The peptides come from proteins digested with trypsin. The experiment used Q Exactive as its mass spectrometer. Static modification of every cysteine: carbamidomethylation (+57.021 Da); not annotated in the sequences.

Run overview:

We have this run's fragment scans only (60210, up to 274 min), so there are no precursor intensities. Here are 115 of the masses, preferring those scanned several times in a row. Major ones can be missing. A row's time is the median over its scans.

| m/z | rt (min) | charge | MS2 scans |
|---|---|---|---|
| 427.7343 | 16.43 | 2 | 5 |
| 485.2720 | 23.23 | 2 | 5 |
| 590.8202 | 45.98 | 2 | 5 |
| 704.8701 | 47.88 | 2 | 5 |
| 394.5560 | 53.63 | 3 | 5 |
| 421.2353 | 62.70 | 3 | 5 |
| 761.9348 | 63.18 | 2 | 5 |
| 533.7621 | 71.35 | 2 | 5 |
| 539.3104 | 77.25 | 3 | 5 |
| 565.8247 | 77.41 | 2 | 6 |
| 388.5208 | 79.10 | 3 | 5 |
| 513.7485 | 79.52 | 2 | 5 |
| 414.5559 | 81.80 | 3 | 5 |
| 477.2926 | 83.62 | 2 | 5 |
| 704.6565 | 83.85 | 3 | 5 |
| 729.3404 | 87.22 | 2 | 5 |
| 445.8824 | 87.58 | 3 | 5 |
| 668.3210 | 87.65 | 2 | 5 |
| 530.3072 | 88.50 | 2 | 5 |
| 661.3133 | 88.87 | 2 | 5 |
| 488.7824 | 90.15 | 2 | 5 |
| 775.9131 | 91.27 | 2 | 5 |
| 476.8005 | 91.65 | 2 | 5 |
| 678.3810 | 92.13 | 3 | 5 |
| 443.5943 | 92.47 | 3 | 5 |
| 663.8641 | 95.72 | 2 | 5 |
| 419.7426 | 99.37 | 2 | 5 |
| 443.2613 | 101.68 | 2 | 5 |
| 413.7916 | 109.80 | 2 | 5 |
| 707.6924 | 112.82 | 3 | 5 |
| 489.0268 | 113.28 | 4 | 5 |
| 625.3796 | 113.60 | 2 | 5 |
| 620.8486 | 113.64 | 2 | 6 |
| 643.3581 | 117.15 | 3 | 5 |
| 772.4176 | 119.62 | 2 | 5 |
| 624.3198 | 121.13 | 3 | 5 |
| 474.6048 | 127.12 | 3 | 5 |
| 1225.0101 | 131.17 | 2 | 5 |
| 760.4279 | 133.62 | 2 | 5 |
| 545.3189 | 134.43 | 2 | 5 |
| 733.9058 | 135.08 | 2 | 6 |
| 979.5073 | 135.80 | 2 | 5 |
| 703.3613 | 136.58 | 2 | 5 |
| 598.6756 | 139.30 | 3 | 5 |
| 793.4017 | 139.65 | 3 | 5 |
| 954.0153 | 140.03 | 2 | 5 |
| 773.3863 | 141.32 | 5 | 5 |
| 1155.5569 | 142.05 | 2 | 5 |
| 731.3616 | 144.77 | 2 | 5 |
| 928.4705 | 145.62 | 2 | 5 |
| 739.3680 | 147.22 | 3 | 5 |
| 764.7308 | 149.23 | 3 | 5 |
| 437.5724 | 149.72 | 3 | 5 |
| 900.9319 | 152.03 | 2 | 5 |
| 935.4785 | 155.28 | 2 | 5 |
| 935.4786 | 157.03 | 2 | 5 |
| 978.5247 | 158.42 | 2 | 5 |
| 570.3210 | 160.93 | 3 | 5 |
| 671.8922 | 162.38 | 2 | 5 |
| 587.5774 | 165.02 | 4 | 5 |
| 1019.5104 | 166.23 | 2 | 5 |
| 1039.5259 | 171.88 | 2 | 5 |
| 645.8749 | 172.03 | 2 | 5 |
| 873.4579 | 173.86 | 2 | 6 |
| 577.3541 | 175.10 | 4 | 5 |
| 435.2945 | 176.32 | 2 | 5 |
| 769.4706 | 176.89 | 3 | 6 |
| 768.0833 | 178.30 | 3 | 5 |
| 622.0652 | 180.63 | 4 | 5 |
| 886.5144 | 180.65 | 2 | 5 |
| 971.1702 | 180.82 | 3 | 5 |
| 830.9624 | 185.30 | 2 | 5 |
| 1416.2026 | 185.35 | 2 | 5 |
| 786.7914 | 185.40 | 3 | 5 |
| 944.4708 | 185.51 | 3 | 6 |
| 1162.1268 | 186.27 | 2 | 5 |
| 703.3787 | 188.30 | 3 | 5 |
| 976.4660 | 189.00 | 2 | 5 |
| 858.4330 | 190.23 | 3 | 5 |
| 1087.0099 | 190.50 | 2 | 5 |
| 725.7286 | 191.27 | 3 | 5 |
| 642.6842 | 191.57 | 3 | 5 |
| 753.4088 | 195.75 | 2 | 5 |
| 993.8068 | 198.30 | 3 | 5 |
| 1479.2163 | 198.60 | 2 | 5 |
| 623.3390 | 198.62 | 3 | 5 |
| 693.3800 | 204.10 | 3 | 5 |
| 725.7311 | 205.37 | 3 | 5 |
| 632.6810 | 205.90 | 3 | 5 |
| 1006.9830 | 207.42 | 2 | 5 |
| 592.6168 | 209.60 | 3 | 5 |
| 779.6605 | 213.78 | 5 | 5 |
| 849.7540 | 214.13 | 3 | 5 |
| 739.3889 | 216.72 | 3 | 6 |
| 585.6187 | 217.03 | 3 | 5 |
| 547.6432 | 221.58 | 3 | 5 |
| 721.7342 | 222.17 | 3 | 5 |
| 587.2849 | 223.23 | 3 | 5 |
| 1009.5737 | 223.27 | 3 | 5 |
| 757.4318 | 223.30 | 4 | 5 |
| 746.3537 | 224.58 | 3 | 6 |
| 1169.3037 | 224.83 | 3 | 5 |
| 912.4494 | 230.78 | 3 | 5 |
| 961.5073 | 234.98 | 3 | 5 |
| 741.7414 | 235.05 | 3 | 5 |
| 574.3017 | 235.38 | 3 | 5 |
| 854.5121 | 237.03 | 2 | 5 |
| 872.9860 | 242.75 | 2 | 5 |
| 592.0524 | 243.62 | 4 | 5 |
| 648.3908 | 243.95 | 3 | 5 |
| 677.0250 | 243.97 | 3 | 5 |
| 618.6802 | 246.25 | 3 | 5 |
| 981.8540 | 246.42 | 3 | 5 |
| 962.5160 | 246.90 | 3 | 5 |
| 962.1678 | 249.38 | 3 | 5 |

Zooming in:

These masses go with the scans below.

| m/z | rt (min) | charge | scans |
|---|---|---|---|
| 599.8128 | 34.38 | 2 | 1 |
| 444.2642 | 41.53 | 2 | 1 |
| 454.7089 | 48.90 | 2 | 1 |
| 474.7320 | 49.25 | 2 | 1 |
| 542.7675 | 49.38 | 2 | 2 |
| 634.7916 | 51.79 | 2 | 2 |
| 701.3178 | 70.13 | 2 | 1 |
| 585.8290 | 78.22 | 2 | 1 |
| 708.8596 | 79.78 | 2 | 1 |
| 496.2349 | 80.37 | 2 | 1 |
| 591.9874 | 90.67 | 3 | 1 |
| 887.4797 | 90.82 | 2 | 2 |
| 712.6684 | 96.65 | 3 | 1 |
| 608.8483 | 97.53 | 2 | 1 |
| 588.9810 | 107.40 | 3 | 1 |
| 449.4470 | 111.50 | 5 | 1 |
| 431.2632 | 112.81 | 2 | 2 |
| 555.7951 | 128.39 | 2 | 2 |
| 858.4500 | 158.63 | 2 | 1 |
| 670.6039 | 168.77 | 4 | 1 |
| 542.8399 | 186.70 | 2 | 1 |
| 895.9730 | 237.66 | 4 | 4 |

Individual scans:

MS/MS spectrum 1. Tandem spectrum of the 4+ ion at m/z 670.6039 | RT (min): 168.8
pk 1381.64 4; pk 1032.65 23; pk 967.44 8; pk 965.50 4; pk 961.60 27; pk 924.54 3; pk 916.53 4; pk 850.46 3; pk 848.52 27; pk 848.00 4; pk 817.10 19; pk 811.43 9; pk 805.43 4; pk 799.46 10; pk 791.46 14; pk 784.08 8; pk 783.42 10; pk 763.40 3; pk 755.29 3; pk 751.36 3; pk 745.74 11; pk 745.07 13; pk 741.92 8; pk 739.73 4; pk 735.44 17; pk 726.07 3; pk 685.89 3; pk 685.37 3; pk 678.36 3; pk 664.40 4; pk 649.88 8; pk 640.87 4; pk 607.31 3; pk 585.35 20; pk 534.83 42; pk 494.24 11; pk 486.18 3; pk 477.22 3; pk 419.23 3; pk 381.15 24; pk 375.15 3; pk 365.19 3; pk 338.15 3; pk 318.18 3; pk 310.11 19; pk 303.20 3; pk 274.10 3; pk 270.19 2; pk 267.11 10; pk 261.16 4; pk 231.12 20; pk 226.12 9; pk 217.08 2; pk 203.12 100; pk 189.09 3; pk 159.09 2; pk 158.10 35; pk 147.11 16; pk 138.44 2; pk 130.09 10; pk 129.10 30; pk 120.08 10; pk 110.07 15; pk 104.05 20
Top hit: MVTDGTENHLVLWDLRPLGLTGNK
Conf.: near certain
Close rivals: n/a
Ion assignments:
pk 1381.64 4 ?; pk 1032.65 23 ?; pk 967.44 8 ?; pk 965.50 4 ?; pk 961.60 27 ?; pk 924.54 3 ?; pk 916.53 4 y(16)^2+; pk 850.46 3 ?; pk 848.52 27 ?; pk 848.00 4 y(15)^2+; pk 817.10 19 y(22)^3+; pk 811.43 9 ?; pk 805.43 4 ?; pk 799.46 10 y(8); pk 791.46 14 y(14)^2+; pk 784.08 8 ?; pk 783.42 10 y(21)^3+; pk 763.40 3 ?; pk 755.29 3 ?; pk 751.36 3 ?; pk 745.74 11 ?; pk 745.07 13 y(20)^3+; pk 741.92 8 y(13)^2+; pk 739.73 4 ?; pk 735.44 17 ?; pk 726.07 3 y(19)^3+; pk 685.89 3 ?; pk 685.37 3 ?; pk 678.36 3 ?; pk 664.40 4 ?; pk 649.88 8 ?; pk 640.87 4 ?; pk 607.31 3 ?; pk 585.35 20 ?; pk 534.83 42 y(10)^2+; pk 494.24 11 int(ENHL); pk 486.18 3 ?; pk 477.22 3 ?; pk 419.23 3 y(4); pk 381.15 24 int(ENH); pk 375.15 3 int(TDGT); pk 365.19 3 ?; pk 338.15 3 ?; pk 318.18 3 y(3); pk 310.11 19 ?; pk 303.20 3 ?; pk 274.10 3 int(TDG); pk 270.19 2 ?; pk 267.11 10 ?; pk 261.16 4 y(2); pk 231.12 20 b(2); pk 226.12 9 ?; pk 217.08 2 int(TD); pk 203.12 100 a(2); pk 189.09 3 int(TD-CO); pk 159.09 2 W immonium; pk 158.10 35 ?; pk 147.11 16 y(1); pk 138.44 2 ?; pk 130.09 10 y(1)-NH3; pk 129.10 30 y(1)-H2O; pk 120.08 10 ?; pk 110.07 15 H immonium; pk 104.05 20 M immonium

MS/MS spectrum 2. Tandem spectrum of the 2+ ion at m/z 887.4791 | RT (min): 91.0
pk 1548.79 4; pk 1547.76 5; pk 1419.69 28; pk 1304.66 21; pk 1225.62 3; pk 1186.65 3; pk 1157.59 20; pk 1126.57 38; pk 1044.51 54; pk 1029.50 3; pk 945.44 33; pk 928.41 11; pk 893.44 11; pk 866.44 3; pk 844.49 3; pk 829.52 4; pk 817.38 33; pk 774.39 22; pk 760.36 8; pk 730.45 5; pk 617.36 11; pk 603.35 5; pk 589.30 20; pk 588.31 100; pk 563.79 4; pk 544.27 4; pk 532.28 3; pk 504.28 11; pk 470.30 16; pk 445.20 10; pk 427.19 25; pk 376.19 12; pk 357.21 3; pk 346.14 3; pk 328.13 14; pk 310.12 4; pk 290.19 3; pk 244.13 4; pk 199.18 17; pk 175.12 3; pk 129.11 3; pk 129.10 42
Top hit: IIKDFIVQGGDPTGTGR
Conf.: near certain
Close rivals: n/a
Ion assignments:
pk 1548.79 4 ?; pk 1547.76 5 ?; pk 1419.69 28 y(14); pk 1304.66 21 y(13); pk 1225.62 3 ?; pk 1186.65 3 b(11); pk 1157.59 20 y(12); pk 1126.57 38 ?; pk 1044.51 54 y(11); pk 1029.50 3 ?; pk 945.44 33 y(10); pk 928.41 11 y(10)-NH3; pk 893.44 11 ?; pk 866.44 3 ?; pk 844.49 3 ?; pk 829.52 4 b(7); pk 817.38 33 y(9); pk 774.39 22 y(15)^2+; pk 760.36 8 y(8); pk 730.45 5 b(6); pk 617.36 11 b(5); pk 603.35 5 ?; pk 589.30 20 ?; pk 588.31 100 y(6); pk 563.79 4 ?; pk 544.27 4 ?; pk 532.28 3 ?; pk 504.28 11 int(IKDF); pk 470.30 16 b(4); pk 445.20 10 ?; pk 427.19 25 ?; pk 376.19 12 int(DFI); pk 357.21 3 int(IKD); pk 346.14 3 ?; pk 328.13 14 ?; pk 310.12 4 ?; pk 290.19 3 ?; pk 244.13 4 int(KD); pk 199.18 17 a(2); pk 175.12 3 y(1); pk 129.11 3 ?; pk 129.10 42 ?

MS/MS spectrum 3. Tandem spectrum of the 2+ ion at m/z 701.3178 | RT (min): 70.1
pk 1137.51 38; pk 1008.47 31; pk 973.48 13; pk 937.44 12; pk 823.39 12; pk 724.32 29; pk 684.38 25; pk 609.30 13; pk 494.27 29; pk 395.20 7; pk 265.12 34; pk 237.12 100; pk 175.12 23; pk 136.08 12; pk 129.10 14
Top hit: TYEANVDDVGYR
Conf.: near certain
Close rivals: n/a
Ion assignments:
pk 1137.51 38 y(10); pk 1008.47 31 y(9); pk 973.48 13 ?; pk 937.44 12 y(8); pk 823.39 12 y(7); pk 724.32 29 y(6); pk 684.38 25 ?; pk 609.30 13 y(5); pk 494.27 29 y(4); pk 395.20 7 y(3); pk 265.12 34 b(2); pk 237.12 100 a(2); pk 175.12 23 y(1); pk 136.08 12 Y immonium; pk 129.10 14 ?

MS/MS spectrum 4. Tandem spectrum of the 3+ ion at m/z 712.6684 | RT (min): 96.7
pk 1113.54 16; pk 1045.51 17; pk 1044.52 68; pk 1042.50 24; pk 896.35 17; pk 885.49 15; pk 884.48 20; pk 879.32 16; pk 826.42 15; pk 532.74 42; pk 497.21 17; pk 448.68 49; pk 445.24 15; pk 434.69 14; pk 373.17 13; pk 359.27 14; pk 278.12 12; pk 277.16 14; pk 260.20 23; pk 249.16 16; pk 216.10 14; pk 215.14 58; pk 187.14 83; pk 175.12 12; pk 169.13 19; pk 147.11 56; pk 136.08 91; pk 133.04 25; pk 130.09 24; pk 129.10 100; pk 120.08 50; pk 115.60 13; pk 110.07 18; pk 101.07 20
Top hit: KDEPHECPVCSQYFVLK
Conf.: near certain
Close rivals: n/a
Ion assignments:
pk 1113.54 16 ?; pk 1045.51 17 ?; pk 1044.52 68 y(8); pk 1042.50 24 ?; pk 896.35 17 b(7); pk 885.49 15 ?; pk 884.48 20 y(7); pk 879.32 16 b(7)-NH3; pk 826.42 15 ?; pk 532.74 42 ?; pk 497.21 17 b(8)^2+; pk 448.68 49 b(7)^2+; pk 445.24 15 ?; pk 434.69 14 ?; pk 373.17 13 b(3); pk 359.27 14 y(3); pk 278.12 12 ?; pk 277.16 14 ?; pk 260.20 23 y(2); pk 249.16 16 ?; pk 216.10 14 int(SQ); pk 215.14 58 ?; pk 187.14 83 ?; pk 175.12 12 ?; pk 169.13 19 ?; pk 147.11 56 y(1); pk 136.08 91 Y immonium; pk 133.04 25 C(cam) immonium; pk 130.09 24 y(1)-NH3; pk 129.10 100 y(1)-H2O; pk 120.08 50 F immonium; pk 115.60 13 ?; pk 110.07 18 H immonium; pk 101.07 20 Q immonium

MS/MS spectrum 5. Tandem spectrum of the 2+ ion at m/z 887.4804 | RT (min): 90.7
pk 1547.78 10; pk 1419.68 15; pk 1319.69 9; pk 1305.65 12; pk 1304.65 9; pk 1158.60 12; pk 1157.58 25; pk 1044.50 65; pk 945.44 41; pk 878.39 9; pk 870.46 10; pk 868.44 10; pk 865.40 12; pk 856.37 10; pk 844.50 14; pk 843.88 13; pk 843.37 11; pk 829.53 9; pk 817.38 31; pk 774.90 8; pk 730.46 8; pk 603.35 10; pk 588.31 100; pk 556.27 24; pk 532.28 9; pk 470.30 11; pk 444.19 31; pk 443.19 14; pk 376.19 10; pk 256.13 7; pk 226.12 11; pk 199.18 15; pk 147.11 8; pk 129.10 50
The same precursor as scan 2 and at about the same time. Shared peaks include scan 2's b(7), y(6), y(9), y(10), y(11), y(12), y(13) and y(14).
Top hit: IIKDFIVQGGDPTGTGR
Conf.: near certain
Close rivals: n/a
Ion assignments:
pk 1547.78 10 y(15); pk 1419.68 15 y(14); pk 1319.69 9 ?; pk 1305.65 12 y(13) M+1; pk 1304.65 9 y(13); pk 1158.60 12 ?; pk 1157.58 25 y(12); pk 1044.50 65 y(11); pk 945.44 41 y(10); pk 878.39 9 ?; pk 870.46 10 ?; pk 868.44 10 ?; pk 865.40 12 ?; pk 856.37 10 ?; pk 844.50 14 ?; pk 843.88 13 ?; pk 843.37 11 ?; pk 829.53 9 b(7); pk 817.38 31 y(9); pk 774.90 8 ?; pk 730.46 8 b(6); pk 603.35 10 ?; pk 588.31 100 y(6); pk 556.27 24 ?; pk 532.28 9 ?; pk 470.30 11 b(4); pk 444.19 31 ?; pk 443.19 14 ?; pk 376.19 10 int(DFI); pk 256.13 7 int(PTG); pk 226.12 11 ?; pk 199.18 15 a(2); pk 147.11 8 ?; pk 129.10 50 ?

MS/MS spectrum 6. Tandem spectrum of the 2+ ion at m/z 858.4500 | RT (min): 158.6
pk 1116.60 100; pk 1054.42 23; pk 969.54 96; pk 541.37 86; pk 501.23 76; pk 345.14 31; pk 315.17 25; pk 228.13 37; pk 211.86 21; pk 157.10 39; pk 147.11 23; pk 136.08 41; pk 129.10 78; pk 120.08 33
Top hit: [Carbamyl]-LASGEVFGQDQPIALK
Conf.: very likely
Close rivals: n/a
Ion assignments:
pk 1116.60 100 y(10); pk 1054.42 23 ?; pk 969.54 96 y(9); pk 541.37 86 y(5); pk 501.23 76 b(5); pk 345.14 31 int(ASGE); pk 315.17 25 b(3); pk 228.13 37 b(2); pk 211.86 21 ?; pk 157.10 39 b(1); pk 147.11 23 y(1); pk 136.08 41 ?; pk 129.10 78 a(1); pk 120.08 33 F immonium

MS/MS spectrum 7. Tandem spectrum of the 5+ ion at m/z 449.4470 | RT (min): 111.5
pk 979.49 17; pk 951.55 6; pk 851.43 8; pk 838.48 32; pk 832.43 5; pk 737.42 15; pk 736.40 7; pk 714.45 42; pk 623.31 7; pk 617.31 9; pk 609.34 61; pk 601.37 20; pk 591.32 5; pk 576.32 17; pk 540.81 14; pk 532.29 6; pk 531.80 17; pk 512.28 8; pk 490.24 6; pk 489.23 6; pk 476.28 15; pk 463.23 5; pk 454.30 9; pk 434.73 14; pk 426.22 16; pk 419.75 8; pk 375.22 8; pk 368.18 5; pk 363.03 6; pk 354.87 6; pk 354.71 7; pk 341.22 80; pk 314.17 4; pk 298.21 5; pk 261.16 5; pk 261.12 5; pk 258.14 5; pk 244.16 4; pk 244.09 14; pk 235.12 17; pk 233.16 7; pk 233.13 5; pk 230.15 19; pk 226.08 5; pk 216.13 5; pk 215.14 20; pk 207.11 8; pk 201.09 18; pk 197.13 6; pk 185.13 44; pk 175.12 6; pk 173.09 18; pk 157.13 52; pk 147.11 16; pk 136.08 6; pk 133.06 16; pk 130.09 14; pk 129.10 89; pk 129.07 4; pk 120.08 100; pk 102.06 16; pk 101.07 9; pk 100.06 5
Top hit: FSKPYIDQIAEITKPHVEK
Conf.: near certain
Close rivals: n/a
Ion assignments:
pk 979.49 17 b(8); pk 951.55 6 y(8); pk 851.43 8 b(7); pk 838.48 32 y(7); pk 832.43 5 ?; pk 737.42 15 y(6); pk 736.40 7 b(6); pk 714.45 42 ?; pk 623.31 7 b(5); pk 617.31 9 ?; pk 609.34 61 y(5); pk 601.37 20 ?; pk 591.32 5 y(5)-H2O; pk 576.32 17 y(10)^2+; pk 540.81 14 y(9)^2+; pk 532.29 6 y(9)-NH3^2+; pk 531.80 17 y(9)-H2O^2+; pk 512.28 8 y(4); pk 490.24 6 b(8)^2+; pk 489.23 6 int(PYID); pk 476.28 15 y(8)^2+; pk 463.23 5 int(PHVE); pk 454.30 9 ?; pk 434.73 14 ?; pk 426.22 16 b(7)^2+; pk 419.75 8 y(7)^2+; pk 375.22 8 y(3); pk 368.18 5 ?; pk 363.03 6 ?; pk 354.87 6 ?; pk 354.71 7 ?; pk 341.22 80 ?; pk 314.17 4 int(IAE); pk 298.21 5 ?; pk 261.16 5 ?; pk 261.12 5 int(PY); pk 258.14 5 y(2)-H2O; pk 244.16 4 ?; pk 244.09 14 int(DQ); pk 235.12 17 int(PH); pk 233.16 7 ?; pk 233.13 5 int(PY-CO); pk 230.15 19 int(TK); pk 226.08 5 ?; pk 216.13 5 int(SK); pk 215.14 20 int(IT); pk 207.11 8 a(2); pk 201.09 18 int(AE); pk 197.13 6 int(IT-H2O); pk 185.13 44 int(IA); pk 175.12 6 ?; pk 173.09 18 int(AE-CO); pk 157.13 52 int(IA-CO); pk 147.11 16 y(1); pk 136.08 6 Y immonium; pk 133.06 16 ?; pk 130.09 14 y(1)-NH3; pk 129.10 89 y(1)-H2O; pk 129.07 4 ?; pk 120.08 100 F immonium; pk 102.06 16 E immonium; pk 101.07 9 Q immonium; pk 100.06 5 ?

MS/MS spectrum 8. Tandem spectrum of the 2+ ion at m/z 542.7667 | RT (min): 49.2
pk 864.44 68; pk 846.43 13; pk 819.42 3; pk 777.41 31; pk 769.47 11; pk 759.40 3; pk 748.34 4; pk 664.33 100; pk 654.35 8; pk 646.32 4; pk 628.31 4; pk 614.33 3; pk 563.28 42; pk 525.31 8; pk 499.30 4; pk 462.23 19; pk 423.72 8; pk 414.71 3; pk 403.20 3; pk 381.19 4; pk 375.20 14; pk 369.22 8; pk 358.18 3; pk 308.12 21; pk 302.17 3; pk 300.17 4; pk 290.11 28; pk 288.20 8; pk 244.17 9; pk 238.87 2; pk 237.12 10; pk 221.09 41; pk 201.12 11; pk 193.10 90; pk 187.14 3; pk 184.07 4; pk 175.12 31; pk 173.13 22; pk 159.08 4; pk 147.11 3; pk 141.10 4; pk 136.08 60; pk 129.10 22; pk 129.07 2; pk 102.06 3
Top hit: GYSLTTSAER
Conf.: near certain
Close rivals: n/a
Ion assignments:
pk 864.44 68 y(8); pk 846.43 13 y(8)-H2O; pk 819.42 3 ?; pk 777.41 31 y(7); pk 769.47 11 ?; pk 759.40 3 y(7)-H2O; pk 748.34 4 ?; pk 664.33 100 y(6); pk 654.35 8 ?; pk 646.32 4 y(6)-H2O; pk 628.31 4 ?; pk 614.33 3 ?; pk 563.28 42 y(5); pk 525.31 8 ?; pk 499.30 4 ?; pk 462.23 19 y(4); pk 423.72 8 y(8)-H2O^2+; pk 414.71 3 ?; pk 403.20 3 b(4)-H2O; pk 381.19 4 ?; pk 375.20 14 y(3); pk 369.22 8 ?; pk 358.18 3 y(3)-NH3; pk 308.12 21 b(3); pk 302.17 3 int(SLT); pk 300.17 4 ?; pk 290.11 28 b(3)-H2O; pk 288.20 8 ?; pk 244.17 9 ?; pk 238.87 2 ?; pk 237.12 10 ?; pk 221.09 41 b(2); pk 201.12 11 int(SL); pk 193.10 90 a(2); pk 187.14 3 ?; pk 184.07 4 ?; pk 175.12 31 y(1); pk 173.13 22 int(SL-CO); pk 159.08 4 int(SA); pk 147.11 3 ?; pk 141.10 4 ?; pk 136.08 60 Y immonium; pk 129.10 22 ?; pk 129.07 2 ?; pk 102.06 3 E immonium

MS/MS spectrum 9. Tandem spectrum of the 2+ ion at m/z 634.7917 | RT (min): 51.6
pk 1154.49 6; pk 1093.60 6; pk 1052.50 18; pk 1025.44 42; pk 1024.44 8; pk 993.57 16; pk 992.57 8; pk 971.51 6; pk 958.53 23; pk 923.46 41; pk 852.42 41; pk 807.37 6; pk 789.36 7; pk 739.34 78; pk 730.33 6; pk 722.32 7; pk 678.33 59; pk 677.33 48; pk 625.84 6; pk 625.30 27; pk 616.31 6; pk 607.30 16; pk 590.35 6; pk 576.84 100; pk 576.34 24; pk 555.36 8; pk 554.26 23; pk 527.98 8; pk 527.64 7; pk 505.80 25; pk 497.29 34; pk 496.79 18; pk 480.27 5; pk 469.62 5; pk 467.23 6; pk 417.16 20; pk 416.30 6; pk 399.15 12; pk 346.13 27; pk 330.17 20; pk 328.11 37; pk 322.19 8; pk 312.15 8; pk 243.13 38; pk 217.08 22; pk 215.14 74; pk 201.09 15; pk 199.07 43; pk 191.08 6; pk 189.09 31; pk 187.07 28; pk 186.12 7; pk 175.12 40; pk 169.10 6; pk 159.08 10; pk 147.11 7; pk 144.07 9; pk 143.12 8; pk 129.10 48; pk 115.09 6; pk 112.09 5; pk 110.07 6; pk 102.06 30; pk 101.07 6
Top hit: DTEALNASYER
Conf.: near certain
Close rivals: n/a
Ion assignments:
pk 1154.49 6 ?; pk 1093.60 6 ?; pk 1052.50 18 y(9); pk 1025.44 42 ?; pk 1024.44 8 ?; pk 993.57 16 ?; pk 992.57 8 ?; pk 971.51 6 ?; pk 958.53 23 ?; pk 923.46 41 y(8); pk 852.42 41 y(7); pk 807.37 6 ?; pk 789.36 7 ?; pk 739.34 78 y(6); pk 730.33 6 ?; pk 722.32 7 y(6)-NH3; pk 678.33 59 ?; pk 677.33 48 ?; pk 625.84 6 ?; pk 625.30 27 y(5); pk 616.31 6 ?; pk 607.30 16 ?; pk 590.35 6 ?; pk 576.84 100 ?; pk 576.34 24 ?; pk 555.36 8 ?; pk 554.26 23 y(4); pk 527.98 8 ?; pk 527.64 7 ?; pk 505.80 25 ?; pk 497.29 34 ?; pk 496.79 18 ?; pk 480.27 5 ?; pk 469.62 5 ?; pk 467.23 6 y(3); pk 417.16 20 b(4); pk 416.30 6 ?; pk 399.15 12 b(4)-H2O; pk 346.13 27 b(3); pk 330.17 20 ?; pk 328.11 37 b(3)-H2O; pk 322.19 8 ?; pk 312.15 8 ?; pk 243.13 38 ?; pk 217.08 22 b(2); pk 215.14 74 ?; pk 201.09 15 ?; pk 199.07 43 b(2)-H2O; pk 191.08 6 ?; pk 189.09 31 a(2); pk 187.07 28 ?; pk 186.12 7 ?; pk 175.12 40 y(1); pk 169.10 6 ?; pk 159.08 10 ?; pk 147.11 7 ?; pk 144.07 9 ?; pk 143.12 8 ?; pk 129.10 48 ?; pk 115.09 6 ?; pk 112.09 5 R-NH3 immonium; pk 110.07 6 ?; pk 102.06 30 E immonium; pk 101.07 6 ?

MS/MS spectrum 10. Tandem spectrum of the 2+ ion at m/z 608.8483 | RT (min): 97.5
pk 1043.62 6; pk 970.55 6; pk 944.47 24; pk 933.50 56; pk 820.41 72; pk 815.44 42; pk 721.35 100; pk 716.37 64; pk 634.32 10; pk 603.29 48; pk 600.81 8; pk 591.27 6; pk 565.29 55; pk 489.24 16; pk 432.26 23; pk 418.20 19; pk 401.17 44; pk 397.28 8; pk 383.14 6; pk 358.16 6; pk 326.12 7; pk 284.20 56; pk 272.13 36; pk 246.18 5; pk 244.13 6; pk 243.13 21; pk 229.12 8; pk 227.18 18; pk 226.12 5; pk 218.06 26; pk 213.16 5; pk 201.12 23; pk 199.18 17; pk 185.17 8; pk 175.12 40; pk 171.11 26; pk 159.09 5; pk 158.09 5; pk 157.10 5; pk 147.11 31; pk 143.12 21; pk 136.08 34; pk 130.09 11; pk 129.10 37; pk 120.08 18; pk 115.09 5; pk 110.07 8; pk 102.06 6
Top hit: GLILVSSDVSAR
Conf.: near certain
Close rivals: n/a
Ion assignments:
pk 1043.62 6 ?; pk 970.55 6 ?; pk 944.47 24 ?; pk 933.50 56 y(9); pk 820.41 72 y(8); pk 815.44 42 ?; pk 721.35 100 y(7); pk 716.37 64 ?; pk 634.32 10 y(6); pk 603.29 48 ?; pk 600.81 8 ?; pk 591.27 6 ?; pk 565.29 55 ?; pk 489.24 16 ?; pk 432.26 23 y(4); pk 418.20 19 ?; pk 401.17 44 ?; pk 397.28 8 b(4); pk 383.14 6 ?; pk 358.16 6 ?; pk 326.12 7 ?; pk 284.20 56 b(3); pk 272.13 36 ?; pk 246.18 5 ?; pk 244.13 6 ?; pk 243.13 21 ?; pk 229.12 8 ?; pk 227.18 18 ?; pk 226.12 5 ?; pk 218.06 26 ?; pk 213.16 5 ?; pk 201.12 23 ?; pk 199.18 17 ?; pk 185.17 8 ?; pk 175.12 40 y(1); pk 171.11 26 b(2); pk 159.09 5 ?; pk 158.09 5 y(1)-NH3; pk 157.10 5 ?; pk 147.11 31 ?; pk 143.12 21 a(2); pk 136.08 34 ?; pk 130.09 11 ?; pk 129.10 37 ?; pk 120.08 18 ?; pk 115.09 5 ?; pk 110.07 8 ?; pk 102.06 6 ?

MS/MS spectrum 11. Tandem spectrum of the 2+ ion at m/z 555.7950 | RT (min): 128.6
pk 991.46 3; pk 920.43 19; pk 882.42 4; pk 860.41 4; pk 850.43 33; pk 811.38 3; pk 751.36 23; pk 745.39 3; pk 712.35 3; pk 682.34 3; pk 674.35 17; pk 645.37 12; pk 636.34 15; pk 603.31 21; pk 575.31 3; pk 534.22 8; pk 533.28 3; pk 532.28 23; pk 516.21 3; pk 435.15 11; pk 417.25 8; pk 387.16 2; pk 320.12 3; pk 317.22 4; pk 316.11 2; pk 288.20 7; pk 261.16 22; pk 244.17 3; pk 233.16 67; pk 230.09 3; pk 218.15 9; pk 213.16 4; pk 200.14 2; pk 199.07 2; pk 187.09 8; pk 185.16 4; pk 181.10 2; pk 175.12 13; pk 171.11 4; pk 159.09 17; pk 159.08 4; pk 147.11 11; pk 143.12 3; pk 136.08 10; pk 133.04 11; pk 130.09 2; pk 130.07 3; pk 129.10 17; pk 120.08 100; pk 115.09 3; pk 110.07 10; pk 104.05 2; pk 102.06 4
Top hit: FLVDGFDVAK
Conf.: near certain
Close rivals: n/a
Ion assignments:
pk 991.46 3 ?; pk 920.43 19 ?; pk 882.42 4 ?; pk 860.41 4 ?; pk 850.43 33 y(8); pk 811.38 3 ?; pk 751.36 23 y(7); pk 745.39 3 ?; pk 712.35 3 ?; pk 682.34 3 ?; pk 674.35 17 ?; pk 645.37 12 ?; pk 636.34 15 y(6); pk 603.31 21 ?; pk 575.31 3 ?; pk 534.22 8 ?; pk 533.28 3 ?; pk 532.28 23 b(5); pk 516.21 3 ?; pk 435.15 11 int(DGFD); pk 417.25 8 ?; pk 387.16 2 ?; pk 320.12 3 int(DGF); pk 317.22 4 y(3); pk 316.11 2 ?; pk 288.20 7 ?; pk 261.16 22 b(2); pk 244.17 3 ?; pk 233.16 67 a(2); pk 230.09 3 ?; pk 218.15 9 y(2); pk 213.16 4 int(LV); pk 200.14 2 y(2)-H2O; pk 199.07 2 ?; pk 187.09 8 ?; pk 185.16 4 int(LV-CO); pk 181.10 2 ?; pk 175.12 13 ?; pk 171.11 4 int(VA); pk 159.09 17 ?; pk 159.08 4 ?; pk 147.11 11 y(1); pk 143.12 3 int(VA-CO); pk 136.08 10 ?; pk 133.04 11 ?; pk 130.09 2 y(1)-NH3; pk 130.07 3 ?; pk 129.10 17 y(1)-H2O; pk 120.08 100 F immonium; pk 115.09 3 ?; pk 110.07 10 ?; pk 104.05 2 ?; pk 102.06 4 ?

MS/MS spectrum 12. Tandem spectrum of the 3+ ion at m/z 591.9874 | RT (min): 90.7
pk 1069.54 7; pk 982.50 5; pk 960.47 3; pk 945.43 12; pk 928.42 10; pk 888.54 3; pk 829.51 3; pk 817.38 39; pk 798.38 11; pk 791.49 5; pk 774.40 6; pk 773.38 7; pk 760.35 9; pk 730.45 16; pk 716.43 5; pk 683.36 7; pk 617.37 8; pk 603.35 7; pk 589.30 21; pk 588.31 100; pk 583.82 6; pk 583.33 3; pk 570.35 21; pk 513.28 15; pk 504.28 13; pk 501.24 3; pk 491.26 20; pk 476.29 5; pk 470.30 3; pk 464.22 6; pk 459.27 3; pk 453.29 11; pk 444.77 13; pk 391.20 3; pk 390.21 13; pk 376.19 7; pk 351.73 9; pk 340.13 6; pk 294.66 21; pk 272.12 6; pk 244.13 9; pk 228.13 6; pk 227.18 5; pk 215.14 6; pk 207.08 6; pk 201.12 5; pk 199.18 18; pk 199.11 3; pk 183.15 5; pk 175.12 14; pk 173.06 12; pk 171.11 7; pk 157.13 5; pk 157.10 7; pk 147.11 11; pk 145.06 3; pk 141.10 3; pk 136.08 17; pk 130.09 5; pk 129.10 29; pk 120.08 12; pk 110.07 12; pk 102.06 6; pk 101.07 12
The same neutral mass as scan 2, in a different charge state and at about the same time. Shared peaks include that scan's b(6), b(7), y(1), y(6), y(8), y(9), y(10) and y(15)^2+.
Top hit: IIKDFIVQGGDPTGTGR
Conf.: near certain
Close rivals: n/a
Ion assignments:
pk 1069.54 7 ?; pk 982.50 5 ?; pk 960.47 3 ?; pk 945.43 12 y(10); pk 928.42 10 y(10)-NH3; pk 888.54 3 ?; pk 829.51 3 b(7); pk 817.38 39 y(9); pk 798.38 11 ?; pk 791.49 5 ?; pk 774.40 6 y(15)^2+; pk 773.38 7 ?; pk 760.35 9 y(8); pk 730.45 16 b(6); pk 716.43 5 ?; pk 683.36 7 ?; pk 617.37 8 b(5); pk 603.35 7 ?; pk 589.30 21 ?; pk 588.31 100 y(6); pk 583.82 6 ?; pk 583.33 3 ?; pk 570.35 21 ?; pk 513.28 15 ?; pk 504.28 13 int(IKDF); pk 501.24 3 ?; pk 491.26 20 y(5); pk 476.29 5 ?; pk 470.30 3 b(4); pk 464.22 6 y(10)-H2O^2+; pk 459.27 3 ?; pk 453.29 11 ?; pk 444.77 13 ?; pk 391.20 3 ?; pk 390.21 13 y(4); pk 376.19 7 int(DFI); pk 351.73 9 ?; pk 340.13 6 ?; pk 294.66 21 y(6)^2+; pk 272.12 6 ?; pk 244.13 9 int(KD); pk 228.13 6 int(VQ); pk 227.18 5 b(2); pk 215.14 6 ?; pk 207.08 6 ?; pk 201.12 5 ?; pk 199.18 18 a(2); pk 199.11 3 int(PT); pk 183.15 5 ?; pk 175.12 14 y(1); pk 173.06 12 int(GD); pk 171.11 7 int(PT-CO); pk 157.13 5 ?; pk 157.10 7 ?; pk 147.11 11 ?; pk 145.06 3 int(GD-CO); pk 141.10 3 ?; pk 136.08 17 ?; pk 130.09 5 ?; pk 129.10 29 ?; pk 120.08 12 F immonium; pk 110.07 12 ?; pk 102.06 6 ?; pk 101.07 12 Q immonium

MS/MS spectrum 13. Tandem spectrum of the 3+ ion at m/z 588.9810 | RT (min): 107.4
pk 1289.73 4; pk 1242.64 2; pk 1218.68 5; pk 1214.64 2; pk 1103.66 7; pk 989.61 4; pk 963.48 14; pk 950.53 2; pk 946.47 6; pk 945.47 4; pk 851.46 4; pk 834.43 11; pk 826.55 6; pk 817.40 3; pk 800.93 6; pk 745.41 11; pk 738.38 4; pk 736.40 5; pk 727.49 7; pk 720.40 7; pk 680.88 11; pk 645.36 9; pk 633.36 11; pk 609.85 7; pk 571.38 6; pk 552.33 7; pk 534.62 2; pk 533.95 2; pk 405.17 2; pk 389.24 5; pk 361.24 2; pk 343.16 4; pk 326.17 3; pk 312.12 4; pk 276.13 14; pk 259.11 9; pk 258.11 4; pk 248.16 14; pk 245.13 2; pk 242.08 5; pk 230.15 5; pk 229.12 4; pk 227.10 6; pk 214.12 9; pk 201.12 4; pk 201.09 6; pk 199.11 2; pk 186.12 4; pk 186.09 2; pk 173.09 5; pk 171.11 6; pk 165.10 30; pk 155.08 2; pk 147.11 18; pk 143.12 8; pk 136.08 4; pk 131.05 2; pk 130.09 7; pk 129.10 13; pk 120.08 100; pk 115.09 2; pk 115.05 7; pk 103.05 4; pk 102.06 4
Top hit: FQEAADNYVRPLLTK
Conf.: near certain
Close rivals: n/a
Ion assignments:
pk 1289.73 4 y(11); pk 1242.64 2 ?; pk 1218.68 5 y(10); pk 1214.64 2 ?; pk 1103.66 7 y(9); pk 989.61 4 y(8); pk 963.48 14 ?; pk 950.53 2 ?; pk 946.47 6 ?; pk 945.47 4 ?; pk 851.46 4 ?; pk 834.43 11 ?; pk 826.55 6 y(7); pk 817.40 3 ?; pk 800.93 6 y(14)-NH3^2+; pk 745.41 11 y(13)^2+; pk 738.38 4 ?; pk 736.40 5 y(13)-H2O^2+; pk 727.49 7 y(6); pk 720.40 7 ?; pk 680.88 11 y(12)^2+; pk 645.36 9 y(11)^2+; pk 633.36 11 ?; pk 609.85 7 y(10)^2+; pk 571.38 6 y(5); pk 552.33 7 y(9)^2+; pk 534.62 2 ?; pk 533.95 2 ?; pk 405.17 2 b(3); pk 389.24 5 ?; pk 361.24 2 y(3); pk 343.16 4 ?; pk 326.17 3 ?; pk 312.12 4 ?; pk 276.13 14 b(2); pk 259.11 9 b(2)-NH3; pk 258.11 4 int(QE); pk 248.16 14 y(2); pk 245.13 2 ?; pk 242.08 5 ?; pk 230.15 5 y(2)-H2O; pk 229.12 4 ?; pk 227.10 6 ?; pk 214.12 9 ?; pk 201.12 4 ?; pk 201.09 6 int(EA); pk 199.11 2 ?; pk 186.12 4 ?; pk 186.09 2 ?; pk 173.09 5 int(EA-CO); pk 171.11 6 ?; pk 165.10 30 ?; pk 155.08 2 ?; pk 147.11 18 y(1); pk 143.12 8 ?; pk 136.08 4 Y immonium; pk 131.05 2 ?; pk 130.09 7 y(1)-NH3; pk 129.10 13 y(1)-H2O; pk 120.08 100 F immonium; pk 115.09 2 ?; pk 115.05 7 ?; pk 103.05 4 ?; pk 102.06 4 E immonium

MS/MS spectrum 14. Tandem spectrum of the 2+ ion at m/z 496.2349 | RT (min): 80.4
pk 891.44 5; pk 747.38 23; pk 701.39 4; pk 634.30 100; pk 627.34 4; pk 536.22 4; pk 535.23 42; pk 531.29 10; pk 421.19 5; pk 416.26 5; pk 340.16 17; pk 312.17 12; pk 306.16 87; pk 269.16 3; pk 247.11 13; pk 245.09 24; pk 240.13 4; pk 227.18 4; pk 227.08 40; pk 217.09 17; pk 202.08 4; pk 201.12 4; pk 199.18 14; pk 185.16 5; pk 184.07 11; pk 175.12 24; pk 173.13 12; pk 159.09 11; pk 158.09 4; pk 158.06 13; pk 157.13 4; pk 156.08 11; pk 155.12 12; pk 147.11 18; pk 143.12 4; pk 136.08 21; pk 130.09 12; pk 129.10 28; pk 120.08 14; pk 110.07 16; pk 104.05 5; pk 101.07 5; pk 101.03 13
Top hit: [Carbamyl]-GGSIVNDMR
Conf.: very likely
Close rivals: n/a
Ion assignments:
pk 891.44 5 y(8); pk 747.38 23 y(6); pk 701.39 4 ?; pk 634.30 100 y(5); pk 627.34 4 ?; pk 536.22 4 ?; pk 535.23 42 y(4); pk 531.29 10 ?; pk 421.19 5 y(3); pk 416.26 5 ?; pk 340.16 17 b(4)-H2O; pk 312.17 12 ?; pk 306.16 87 y(2); pk 269.16 3 ?; pk 247.11 13 ?; pk 245.09 24 b(3); pk 240.13 4 ?; pk 227.18 4 ?; pk 227.08 40 b(3)-H2O; pk 217.09 17 a(3); pk 202.08 4 ?; pk 201.12 4 int(SI); pk 199.18 14 ?; pk 185.16 5 ?; pk 184.07 11 ?; pk 175.12 24 y(1); pk 173.13 12 int(SI-CO); pk 159.09 11 ?; pk 158.09 4 y(1)-NH3; pk 158.06 13 b(2); pk 157.13 4 ?; pk 156.08 11 ?; pk 155.12 12 ?; pk 147.11 18 ?; pk 143.12 4 ?; pk 136.08 21 ?; pk 130.09 12 ?; pk 129.10 28 ?; pk 120.08 14 ?; pk 110.07 16 ?; pk 104.05 5 M immonium; pk 101.07 5 ?; pk 101.03 13 b(1)

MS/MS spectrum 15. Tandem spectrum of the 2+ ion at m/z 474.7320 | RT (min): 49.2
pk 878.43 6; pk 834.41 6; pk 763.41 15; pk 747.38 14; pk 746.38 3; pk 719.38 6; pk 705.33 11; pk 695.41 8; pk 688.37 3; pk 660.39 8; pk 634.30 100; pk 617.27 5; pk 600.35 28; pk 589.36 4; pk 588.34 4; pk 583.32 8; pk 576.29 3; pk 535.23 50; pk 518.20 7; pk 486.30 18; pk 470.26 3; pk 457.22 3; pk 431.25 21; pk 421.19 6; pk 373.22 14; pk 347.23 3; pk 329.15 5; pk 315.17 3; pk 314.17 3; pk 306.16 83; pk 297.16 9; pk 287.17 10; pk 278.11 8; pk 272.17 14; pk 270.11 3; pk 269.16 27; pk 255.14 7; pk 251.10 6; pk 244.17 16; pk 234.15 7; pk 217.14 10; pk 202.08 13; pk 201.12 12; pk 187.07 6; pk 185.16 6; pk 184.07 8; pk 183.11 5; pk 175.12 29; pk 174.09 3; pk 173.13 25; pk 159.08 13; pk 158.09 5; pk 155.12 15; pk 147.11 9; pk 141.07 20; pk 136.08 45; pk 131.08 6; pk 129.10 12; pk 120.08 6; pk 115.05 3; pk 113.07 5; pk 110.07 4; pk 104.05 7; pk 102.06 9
Compared with scan 14, the neutral mass is about 43.01 Da lighter. Recurring here: that scan's y(1), y(2), y(3), y(4), y(5) and y(6). Shifted by that mass: that scan's b(2) to 115.05, b(3) to 202.08.
Top hit: GGSIVNDMR
Conf.: near certain
Close rivals: n/a
Ion assignments:
pk 878.43 6 ?; pk 834.41 6 y(7); pk 763.41 15 ?; pk 747.38 14 y(6); pk 746.38 3 ?; pk 719.38 6 ?; pk 705.33 11 ?; pk 695.41 8 ?; pk 688.37 3 ?; pk 660.39 8 ?; pk 634.30 100 y(5); pk 617.27 5 y(5)-NH3; pk 600.35 28 ?; pk 589.36 4 ?; pk 588.34 4 ?; pk 583.32 8 ?; pk 576.29 3 ?; pk 535.23 50 y(4); pk 518.20 7 y(4)-NH3; pk 486.30 18 ?; pk 470.26 3 ?; pk 457.22 3 ?; pk 431.25 21 ?; pk 421.19 6 y(3); pk 373.22 14 ?; pk 347.23 3 ?; pk 329.15 5 int(VND); pk 315.17 3 b(4); pk 314.17 3 ?; pk 306.16 83 y(2); pk 297.16 9 b(4)-H2O; pk 287.17 10 a(4); pk 278.11 8 ?; pk 272.17 14 ?; pk 270.11 3 ?; pk 269.16 27 ?; pk 255.14 7 ?; pk 251.10 6 ?; pk 244.17 16 ?; pk 234.15 7 ?; pk 217.14 10 ?; pk 202.08 13 b(3); pk 201.12 12 int(SI); pk 187.07 6 ?; pk 185.16 6 ?; pk 184.07 8 b(3)-H2O; pk 183.11 5 int(SI-H2O); pk 175.12 29 y(1); pk 174.09 3 a(3); pk 173.13 25 int(SI-CO); pk 159.08 13 ?; pk 158.09 5 y(1)-NH3; pk 155.12 15 ?; pk 147.11 9 ?; pk 141.07 20 ?; pk 136.08 45 ?; pk 131.08 6 ?; pk 129.10 12 ?; pk 120.08 6 ?; pk 115.05 3 b(2); pk 113.07 5 ?; pk 110.07 4 ?; pk 104.05 7 M immonium; pk 102.06 9 ?

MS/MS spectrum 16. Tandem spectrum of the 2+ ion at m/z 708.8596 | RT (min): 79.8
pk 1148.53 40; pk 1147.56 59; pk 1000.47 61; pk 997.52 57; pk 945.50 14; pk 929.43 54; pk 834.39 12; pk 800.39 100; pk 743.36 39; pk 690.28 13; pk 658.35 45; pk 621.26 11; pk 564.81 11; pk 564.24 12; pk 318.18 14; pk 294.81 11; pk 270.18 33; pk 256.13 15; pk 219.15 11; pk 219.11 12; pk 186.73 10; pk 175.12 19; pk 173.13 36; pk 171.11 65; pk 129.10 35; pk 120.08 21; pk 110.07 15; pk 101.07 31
Top hit: unknown

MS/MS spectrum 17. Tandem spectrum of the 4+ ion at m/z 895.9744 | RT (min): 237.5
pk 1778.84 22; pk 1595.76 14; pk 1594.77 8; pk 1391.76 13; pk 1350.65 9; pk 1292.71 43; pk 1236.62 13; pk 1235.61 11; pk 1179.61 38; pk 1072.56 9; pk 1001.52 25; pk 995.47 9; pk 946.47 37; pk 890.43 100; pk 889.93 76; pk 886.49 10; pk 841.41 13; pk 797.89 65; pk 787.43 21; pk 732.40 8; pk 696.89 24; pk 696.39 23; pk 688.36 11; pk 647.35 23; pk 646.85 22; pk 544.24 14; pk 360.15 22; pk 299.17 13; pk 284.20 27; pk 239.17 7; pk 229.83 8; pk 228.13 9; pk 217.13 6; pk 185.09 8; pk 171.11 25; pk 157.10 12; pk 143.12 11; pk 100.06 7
Top hit: AILLADMAHISGLVAAGVVPSPFDYADVVTTTTHK
Conf.: very likely
Close rivals: AILLADMAHISGVLAAGVVPSPFDYADVVTTTTHK (long shot)
These differ by one swap of neighbours.
Ion assignments (first sequence):
pk 1778.84 22 y(16); pk 1595.76 14 ?; pk 1594.77 8 y(14); pk 1391.76 13 ?; pk 1350.65 9 y(12); pk 1292.71 43 ?; pk 1236.62 13 y(11) M+1; pk 1235.61 11 y(11); pk 1179.61 38 ?; pk 1072.56 9 y(10); pk 1001.52 25 y(9); pk 995.47 9 ?; pk 946.47 37 ?; pk 890.43 100 y(16)^2+ M+1; pk 889.93 76 y(16)^2+; pk 886.49 10 y(8); pk 841.41 13 y(15)^2+; pk 797.89 65 y(14)^2+; pk 787.43 21 y(7); pk 732.40 8 ?; pk 696.89 24 ?; pk 696.39 23 ?; pk 688.36 11 y(6); pk 647.35 23 ?; pk 646.85 22 ?; pk 544.24 14 int(PSPFD); pk 360.15 22 int(PFD); pk 299.17 13 int(VAAG); pk 284.20 27 int(LVA); pk 239.17 7 ?; pk 229.83 8 ?; pk 228.13 9 int(AGV); pk 217.13 6 ?; pk 185.09 8 ?; pk 171.11 25 ?; pk 157.10 12 ?; pk 143.12 11 ?; pk 100.06 7 ?

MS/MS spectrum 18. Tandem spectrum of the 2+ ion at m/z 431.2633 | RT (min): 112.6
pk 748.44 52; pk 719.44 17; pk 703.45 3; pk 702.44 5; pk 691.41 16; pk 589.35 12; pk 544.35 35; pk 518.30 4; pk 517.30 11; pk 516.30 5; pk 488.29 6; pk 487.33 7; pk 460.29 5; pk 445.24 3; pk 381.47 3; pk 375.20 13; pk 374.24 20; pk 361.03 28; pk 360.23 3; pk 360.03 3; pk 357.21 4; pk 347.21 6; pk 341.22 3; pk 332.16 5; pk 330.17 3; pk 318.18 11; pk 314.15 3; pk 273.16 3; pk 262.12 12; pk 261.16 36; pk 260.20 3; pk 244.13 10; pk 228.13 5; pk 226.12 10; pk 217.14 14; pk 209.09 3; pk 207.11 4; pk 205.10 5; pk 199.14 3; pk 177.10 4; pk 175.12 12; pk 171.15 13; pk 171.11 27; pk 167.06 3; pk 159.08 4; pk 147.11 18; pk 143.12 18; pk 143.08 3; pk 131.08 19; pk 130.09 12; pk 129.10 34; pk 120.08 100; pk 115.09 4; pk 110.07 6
Top hit: LGFGLLNK
Conf.: near certain
Close rivals: n/a
Ion assignments:
pk 748.44 52 y(7); pk 719.44 17 ?; pk 703.45 3 ?; pk 702.44 5 ?; pk 691.41 16 y(6); pk 589.35 12 ?; pk 544.35 35 y(5); pk 518.30 4 ?; pk 517.30 11 ?; pk 516.30 5 ?; pk 488.29 6 b(5); pk 487.33 7 y(4); pk 460.29 5 a(5); pk 445.24 3 ?; pk 381.47 3 ?; pk 375.20 13 b(4); pk 374.24 20 y(3); pk 361.03 28 ?; pk 360.23 3 ?; pk 360.03 3 ?; pk 357.21 4 y(3)-NH3; pk 347.21 6 a(4); pk 341.22 3 int(LLN); pk 332.16 5 ?; pk 330.17 3 ?; pk 318.18 11 b(3); pk 314.15 3 ?; pk 273.16 3 ?; pk 262.12 12 int(GFG); pk 261.16 36 y(2); pk 260.20 3 ?; pk 244.13 10 y(2)-NH3; pk 228.13 5 int(LN); pk 226.12 10 ?; pk 217.14 14 ?; pk 209.09 3 ?; pk 207.11 4 ?; pk 205.10 5 int(GF); pk 199.14 3 ?; pk 177.10 4 int(GF-CO); pk 175.12 12 ?; pk 171.15 13 ?; pk 171.11 27 b(2); pk 167.06 3 ?; pk 159.08 4 ?; pk 147.11 18 y(1); pk 143.12 18 a(2); pk 143.08 3 ?; pk 131.08 19 ?; pk 130.09 12 y(1)-NH3; pk 129.10 34 y(1)-H2O; pk 120.08 100 F immonium; pk 115.09 4 ?; pk 110.07 6 ?

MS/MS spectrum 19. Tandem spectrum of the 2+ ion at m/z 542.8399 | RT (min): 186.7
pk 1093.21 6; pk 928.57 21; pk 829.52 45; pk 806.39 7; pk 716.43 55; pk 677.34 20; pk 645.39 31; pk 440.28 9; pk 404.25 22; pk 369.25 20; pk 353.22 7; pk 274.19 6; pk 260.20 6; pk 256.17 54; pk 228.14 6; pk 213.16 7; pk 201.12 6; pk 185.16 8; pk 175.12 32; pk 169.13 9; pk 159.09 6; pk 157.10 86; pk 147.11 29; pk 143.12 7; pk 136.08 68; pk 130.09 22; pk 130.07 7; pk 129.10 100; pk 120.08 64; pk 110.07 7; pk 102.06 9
Top hit: [Carbamyl]-IVLALQSGLK
Conf.: very likely
Close rivals: n/a
Ion assignments:
pk 1093.21 6 ?; pk 928.57 21 y(9); pk 829.52 45 y(8); pk 806.39 7 ?; pk 716.43 55 y(7); pk 677.34 20 ?; pk 645.39 31 y(6); pk 440.28 9 b(4); pk 404.25 22 y(4); pk 369.25 20 b(3); pk 353.22 7 ?; pk 274.19 6 ?; pk 260.20 6 y(2); pk 256.17 54 b(2); pk 228.14 6 ?; pk 213.16 7 int(VL); pk 201.12 6 ?; pk 185.16 8 int(VL-CO); pk 175.12 32 ?; pk 169.13 9 ?; pk 159.09 6 ?; pk 157.10 86 b(1); pk 147.11 29 y(1); pk 143.12 7 ?; pk 136.08 68 ?; pk 130.09 22 y(1)-NH3; pk 130.07 7 ?; pk 129.10 100 a(1); pk 120.08 64 ?; pk 110.07 7 ?; pk 102.06 9 ?

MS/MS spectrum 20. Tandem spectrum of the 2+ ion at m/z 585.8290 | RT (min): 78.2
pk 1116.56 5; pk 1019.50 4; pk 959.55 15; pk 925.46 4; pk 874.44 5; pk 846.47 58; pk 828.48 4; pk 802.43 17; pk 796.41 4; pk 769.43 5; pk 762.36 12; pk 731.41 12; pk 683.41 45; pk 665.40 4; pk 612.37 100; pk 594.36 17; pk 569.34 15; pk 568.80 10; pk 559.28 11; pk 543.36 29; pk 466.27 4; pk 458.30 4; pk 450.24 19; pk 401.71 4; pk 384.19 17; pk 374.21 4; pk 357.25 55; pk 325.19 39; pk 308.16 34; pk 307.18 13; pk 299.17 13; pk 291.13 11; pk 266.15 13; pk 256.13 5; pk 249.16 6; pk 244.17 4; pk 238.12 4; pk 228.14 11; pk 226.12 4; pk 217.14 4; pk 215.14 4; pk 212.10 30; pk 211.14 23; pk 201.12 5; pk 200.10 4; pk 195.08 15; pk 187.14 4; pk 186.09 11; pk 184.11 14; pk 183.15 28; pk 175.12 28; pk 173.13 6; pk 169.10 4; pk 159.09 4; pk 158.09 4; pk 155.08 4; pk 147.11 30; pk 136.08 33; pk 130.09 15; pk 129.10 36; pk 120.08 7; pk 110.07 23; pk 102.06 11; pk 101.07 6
Top hit: NPLYAPGTPIK
Conf.: near certain
Close rivals: n/a
Ion assignments:
pk 1116.56 5 ?; pk 1019.50 4 ?; pk 959.55 15 y(9); pk 925.46 4 ?; pk 874.44 5 ?; pk 846.47 58 y(8); pk 828.48 4 ?; pk 802.43 17 ?; pk 796.41 4 ?; pk 769.43 5 ?; pk 762.36 12 ?; pk 731.41 12 ?; pk 683.41 45 y(7); pk 665.40 4 y(7)-H2O; pk 612.37 100 y(6); pk 594.36 17 y(6)-H2O; pk 569.34 15 ?; pk 568.80 10 ?; pk 559.28 11 b(5); pk 543.36 29 ?; pk 466.27 4 int(PGTPI); pk 458.30 4 y(4); pk 450.24 19 ?; pk 401.71 4 ?; pk 384.19 17 ?; pk 374.21 4 int(PLY); pk 357.25 55 y(3); pk 325.19 39 b(3); pk 308.16 34 b(3)-NH3; pk 307.18 13 b(3)-H2O; pk 299.17 13 ?; pk 291.13 11 ?; pk 266.15 13 ?; pk 256.13 5 int(PGT); pk 249.16 6 ?; pk 244.17 4 ?; pk 238.12 4 int(PGT-H2O); pk 228.14 11 ?; pk 226.12 4 int(APG); pk 217.14 4 ?; pk 215.14 4 ?; pk 212.10 30 b(2); pk 211.14 23 int(PL); pk 201.12 5 ?; pk 200.10 4 ?; pk 195.08 15 b(2)-NH3; pk 187.14 4 ?; pk 186.09 11 ?; pk 184.11 14 a(2); pk 183.15 28 int(PL-CO); pk 175.12 28 ?; pk 173.13 6 ?; pk 169.10 4 int(AP); pk 159.09 4 ?; pk 158.09 4 ?; pk 155.08 4 int(PG); pk 147.11 30 y(1); pk 136.08 33 Y immonium; pk 130.09 15 y(1)-NH3; pk 129.10 36 y(1)-H2O; pk 120.08 7 ?; pk 110.07 23 ?; pk 102.06 11 ?; pk 101.07 6 ?

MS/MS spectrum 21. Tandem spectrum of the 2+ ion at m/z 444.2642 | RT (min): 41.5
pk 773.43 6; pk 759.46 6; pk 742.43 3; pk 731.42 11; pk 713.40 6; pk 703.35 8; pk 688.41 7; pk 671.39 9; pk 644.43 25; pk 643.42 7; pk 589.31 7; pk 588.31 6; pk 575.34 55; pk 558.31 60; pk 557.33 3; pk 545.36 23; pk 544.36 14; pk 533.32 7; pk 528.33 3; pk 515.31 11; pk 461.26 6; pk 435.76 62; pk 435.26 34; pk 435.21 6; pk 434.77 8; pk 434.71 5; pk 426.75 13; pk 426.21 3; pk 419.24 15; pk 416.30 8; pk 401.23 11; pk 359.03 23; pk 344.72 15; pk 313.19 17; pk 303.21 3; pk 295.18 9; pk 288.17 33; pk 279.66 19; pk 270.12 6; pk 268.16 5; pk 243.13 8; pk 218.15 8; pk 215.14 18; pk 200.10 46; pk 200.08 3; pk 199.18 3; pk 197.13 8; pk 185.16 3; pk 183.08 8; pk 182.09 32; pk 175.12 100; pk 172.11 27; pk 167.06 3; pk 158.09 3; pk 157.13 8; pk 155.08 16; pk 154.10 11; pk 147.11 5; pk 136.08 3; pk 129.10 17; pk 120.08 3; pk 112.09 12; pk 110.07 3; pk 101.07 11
Top hit: QAIPFRR
Conf.: toss-up
Close rivals: n/a
Ion assignments:
pk 773.43 6 ?; pk 759.46 6 y(6); pk 742.43 3 y(6)-NH3; pk 731.42 11 ?; pk 713.40 6 ?; pk 703.35 8 ?; pk 688.41 7 ?; pk 671.39 9 ?; pk 644.43 25 ?; pk 643.42 7 ?; pk 589.31 7 ?; pk 588.31 6 ?; pk 575.34 55 y(4); pk 558.31 60 y(4)-NH3; pk 557.33 3 y(4)-H2O; pk 545.36 23 ?; pk 544.36 14 ?; pk 533.32 7 ?; pk 528.33 3 ?; pk 515.31 11 ?; pk 461.26 6 y(3)-NH3; pk 435.76 62 precursor-NH3^2+; pk 435.26 34 precursor-H2O^2+; pk 435.21 6 ?; pk 434.77 8 ?; pk 434.71 5 ?; pk 426.75 13 ?; pk 426.21 3 ?; pk 419.24 15 ?; pk 416.30 8 ?; pk 401.23 11 int(PFR); pk 359.03 23 ?; pk 344.72 15 y(5)^2+; pk 313.19 17 b(3); pk 303.21 3 ?; pk 295.18 9 b(3)-H2O; pk 288.17 33 y(4)^2+; pk 279.66 19 y(4)-NH3^2+; pk 270.12 6 ?; pk 268.16 5 ?; pk 243.13 8 ?; pk 218.15 8 ?; pk 215.14 18 ?; pk 200.10 46 b(2); pk 200.08 3 ?; pk 199.18 3 ?; pk 197.13 8 ?; pk 185.16 3 ?; pk 183.08 8 b(2)-NH3; pk 182.09 32 b(2)-H2O; pk 175.12 100 y(1); pk 172.11 27 a(2); pk 167.06 3 ?; pk 158.09 3 y(1)-NH3; pk 157.13 8 ?; pk 155.08 16 ?; pk 154.10 11 ?; pk 147.11 5 ?; pk 136.08 3 ?; pk 129.10 17 ?; pk 120.08 3 F immonium; pk 112.09 12 R-NH3 immonium; pk 110.07 3 ?; pk 101.07 11 a(1)

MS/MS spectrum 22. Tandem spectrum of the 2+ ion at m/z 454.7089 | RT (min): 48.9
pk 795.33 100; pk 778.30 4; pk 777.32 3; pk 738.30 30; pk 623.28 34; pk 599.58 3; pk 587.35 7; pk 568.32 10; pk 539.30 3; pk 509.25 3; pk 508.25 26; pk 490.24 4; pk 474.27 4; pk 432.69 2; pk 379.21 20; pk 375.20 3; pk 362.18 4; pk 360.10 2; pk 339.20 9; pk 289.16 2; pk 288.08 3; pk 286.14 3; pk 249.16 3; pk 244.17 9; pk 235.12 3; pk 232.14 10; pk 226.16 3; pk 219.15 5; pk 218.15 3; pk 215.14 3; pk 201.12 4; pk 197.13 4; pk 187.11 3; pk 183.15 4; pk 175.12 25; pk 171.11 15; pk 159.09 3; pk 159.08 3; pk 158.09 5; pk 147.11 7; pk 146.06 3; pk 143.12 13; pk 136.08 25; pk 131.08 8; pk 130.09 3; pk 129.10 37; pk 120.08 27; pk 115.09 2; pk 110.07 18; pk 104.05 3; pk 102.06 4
Top hit: LGDDEFGR
Conf.: near certain
Close rivals: n/a
Ion assignments:
pk 795.33 100 y(7); pk 778.30 4 y(7)-NH3; pk 777.32 3 y(7)-H2O; pk 738.30 30 y(6); pk 623.28 34 y(5); pk 599.58 3 ?; pk 587.35 7 ?; pk 568.32 10 ?; pk 539.30 3 ?; pk 509.25 3 ?; pk 508.25 26 y(4); pk 490.24 4 y(4)-H2O; pk 474.27 4 ?; pk 432.69 2 ?; pk 379.21 20 y(3); pk 375.20 3 ?; pk 362.18 4 y(3)-NH3; pk 360.10 2 int(DDE); pk 339.20 9 ?; pk 289.16 2 ?; pk 288.08 3 int(GDD); pk 286.14 3 b(3); pk 249.16 3 ?; pk 244.17 9 ?; pk 235.12 3 ?; pk 232.14 10 y(2); pk 226.16 3 ?; pk 219.15 5 ?; pk 218.15 3 ?; pk 215.14 3 ?; pk 201.12 4 ?; pk 197.13 4 ?; pk 187.11 3 ?; pk 183.15 4 ?; pk 175.12 25 y(1); pk 171.11 15 b(2); pk 159.09 3 ?; pk 159.08 3 ?; pk 158.09 5 y(1)-NH3; pk 147.11 7 ?; pk 146.06 3 ?; pk 143.12 13 a(2); pk 136.08 25 ?; pk 131.08 8 ?; pk 130.09 3 ?; pk 129.10 37 ?; pk 120.08 27 F immonium; pk 115.09 2 ?; pk 110.07 18 ?; pk 104.05 3 ?; pk 102.06 4 E immonium

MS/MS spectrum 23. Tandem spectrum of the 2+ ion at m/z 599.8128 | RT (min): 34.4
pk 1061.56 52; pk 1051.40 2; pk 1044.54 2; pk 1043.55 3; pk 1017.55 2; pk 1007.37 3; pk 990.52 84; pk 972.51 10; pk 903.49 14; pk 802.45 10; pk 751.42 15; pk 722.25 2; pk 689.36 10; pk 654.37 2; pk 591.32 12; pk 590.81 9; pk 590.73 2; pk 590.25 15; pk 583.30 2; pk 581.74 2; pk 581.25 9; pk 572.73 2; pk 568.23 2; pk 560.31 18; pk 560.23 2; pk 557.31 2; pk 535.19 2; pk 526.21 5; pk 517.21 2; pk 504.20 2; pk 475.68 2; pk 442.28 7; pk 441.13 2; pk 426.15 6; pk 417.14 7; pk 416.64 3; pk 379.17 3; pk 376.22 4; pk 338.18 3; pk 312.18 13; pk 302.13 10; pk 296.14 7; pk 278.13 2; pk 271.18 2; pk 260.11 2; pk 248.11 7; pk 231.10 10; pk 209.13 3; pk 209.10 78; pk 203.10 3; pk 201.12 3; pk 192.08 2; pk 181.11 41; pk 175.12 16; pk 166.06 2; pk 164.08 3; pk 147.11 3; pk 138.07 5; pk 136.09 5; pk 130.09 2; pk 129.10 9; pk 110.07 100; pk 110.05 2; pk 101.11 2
Top hit: HASTLEGNTIR
Conf.: likely
Close rivals: HATSLEGNTIR (long shot)
These differ by one swap of neighbours.
Ion assignments (first sequence):
pk 1061.56 52 y(10); pk 1051.40 2 ?; pk 1044.54 2 y(10)-NH3; pk 1043.55 3 y(10)-H2O; pk 1017.55 2 ?; pk 1007.37 3 ?; pk 990.52 84 y(9); pk 972.51 10 y(9)-H2O; pk 903.49 14 y(8); pk 802.45 10 y(7); pk 751.42 15 ?; pk 722.25 2 ?; pk 689.36 10 y(6); pk 654.37 2 ?; pk 591.32 12 ?; pk 590.81 9 precursor-H2O^2+; pk 590.73 2 ?; pk 590.25 15 ?; pk 583.30 2 ?; pk 581.74 2 ?; pk 581.25 9 ?; pk 572.73 2 ?; pk 568.23 2 ?; pk 560.31 18 y(5); pk 560.23 2 ?; pk 557.31 2 ?; pk 535.19 2 ?; pk 526.21 5 ?; pk 517.21 2 ?; pk 504.20 2 ?; pk 475.68 2 ?; pk 442.28 7 ?; pk 441.13 2 ?; pk 426.15 6 ?; pk 417.14 7 ?; pk 416.64 3 ?; pk 379.17 3 b(4)-H2O; pk 376.22 4 ?; pk 338.18 3 ?; pk 312.18 13 ?; pk 302.13 10 ?; pk 296.14 7 b(3); pk 278.13 2 b(3)-H2O; pk 271.18 2 y(2)-NH3; pk 260.11 2 ?; pk 248.11 7 ?; pk 231.10 10 ?; pk 209.13 3 ?; pk 209.10 78 b(2); pk 203.10 3 ?; pk 201.12 3 ?; pk 192.08 2 ?; pk 181.11 41 a(2); pk 175.12 16 y(1); pk 166.06 2 ?; pk 164.08 3 ?; pk 147.11 3 ?; pk 138.07 5 ?; pk 136.09 5 ?; pk 130.09 2 ?; pk 129.10 9 ?; pk 110.07 100 H immonium; pk 110.05 2 ?; pk 101.11 2 ?

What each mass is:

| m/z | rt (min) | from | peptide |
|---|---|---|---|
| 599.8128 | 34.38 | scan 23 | HASTLEGNTIR (uncertain) |
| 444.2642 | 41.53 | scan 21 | QAIPFRR (uncertain) |
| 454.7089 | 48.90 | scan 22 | LGDDEFGR |
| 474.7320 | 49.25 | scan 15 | GGSIVNDMR |
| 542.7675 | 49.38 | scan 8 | GYSLTTSAER |
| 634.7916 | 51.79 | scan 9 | DTEALNASYER |
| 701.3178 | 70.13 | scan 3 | TYEANVDDVGYR |
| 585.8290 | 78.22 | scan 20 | NPLYAPGTPIK |
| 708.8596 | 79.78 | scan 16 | unlabelled |
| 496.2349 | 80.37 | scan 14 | [Carbamyl]-GGSIVNDMR |
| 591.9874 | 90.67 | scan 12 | IIKDFIVQGGDPTGTGR |
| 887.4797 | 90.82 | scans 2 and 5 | IIKDFIVQGGDPTGTGR |
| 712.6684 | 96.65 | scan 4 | KDEPHECPVCSQYFVLK |
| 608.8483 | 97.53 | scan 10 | GLILVSSDVSAR |
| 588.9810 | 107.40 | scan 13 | FQEAADNYVRPLLTK |
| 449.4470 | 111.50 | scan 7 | FSKPYIDQIAEITKPHVEK |
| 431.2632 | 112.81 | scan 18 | LGFGLLNK |
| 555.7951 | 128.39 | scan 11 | FLVDGFDVAK |
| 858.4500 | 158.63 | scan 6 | [Carbamyl]-LASGEVFGQDQPIALK |
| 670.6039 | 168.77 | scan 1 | MVTDGTENHLVLWDLRPLGLTGNK |
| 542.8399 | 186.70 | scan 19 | [Carbamyl]-IVLALQSGLK |
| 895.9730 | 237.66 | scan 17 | AILLADMAHISGLVAAGVVPSPFDYADVVTTTTHK |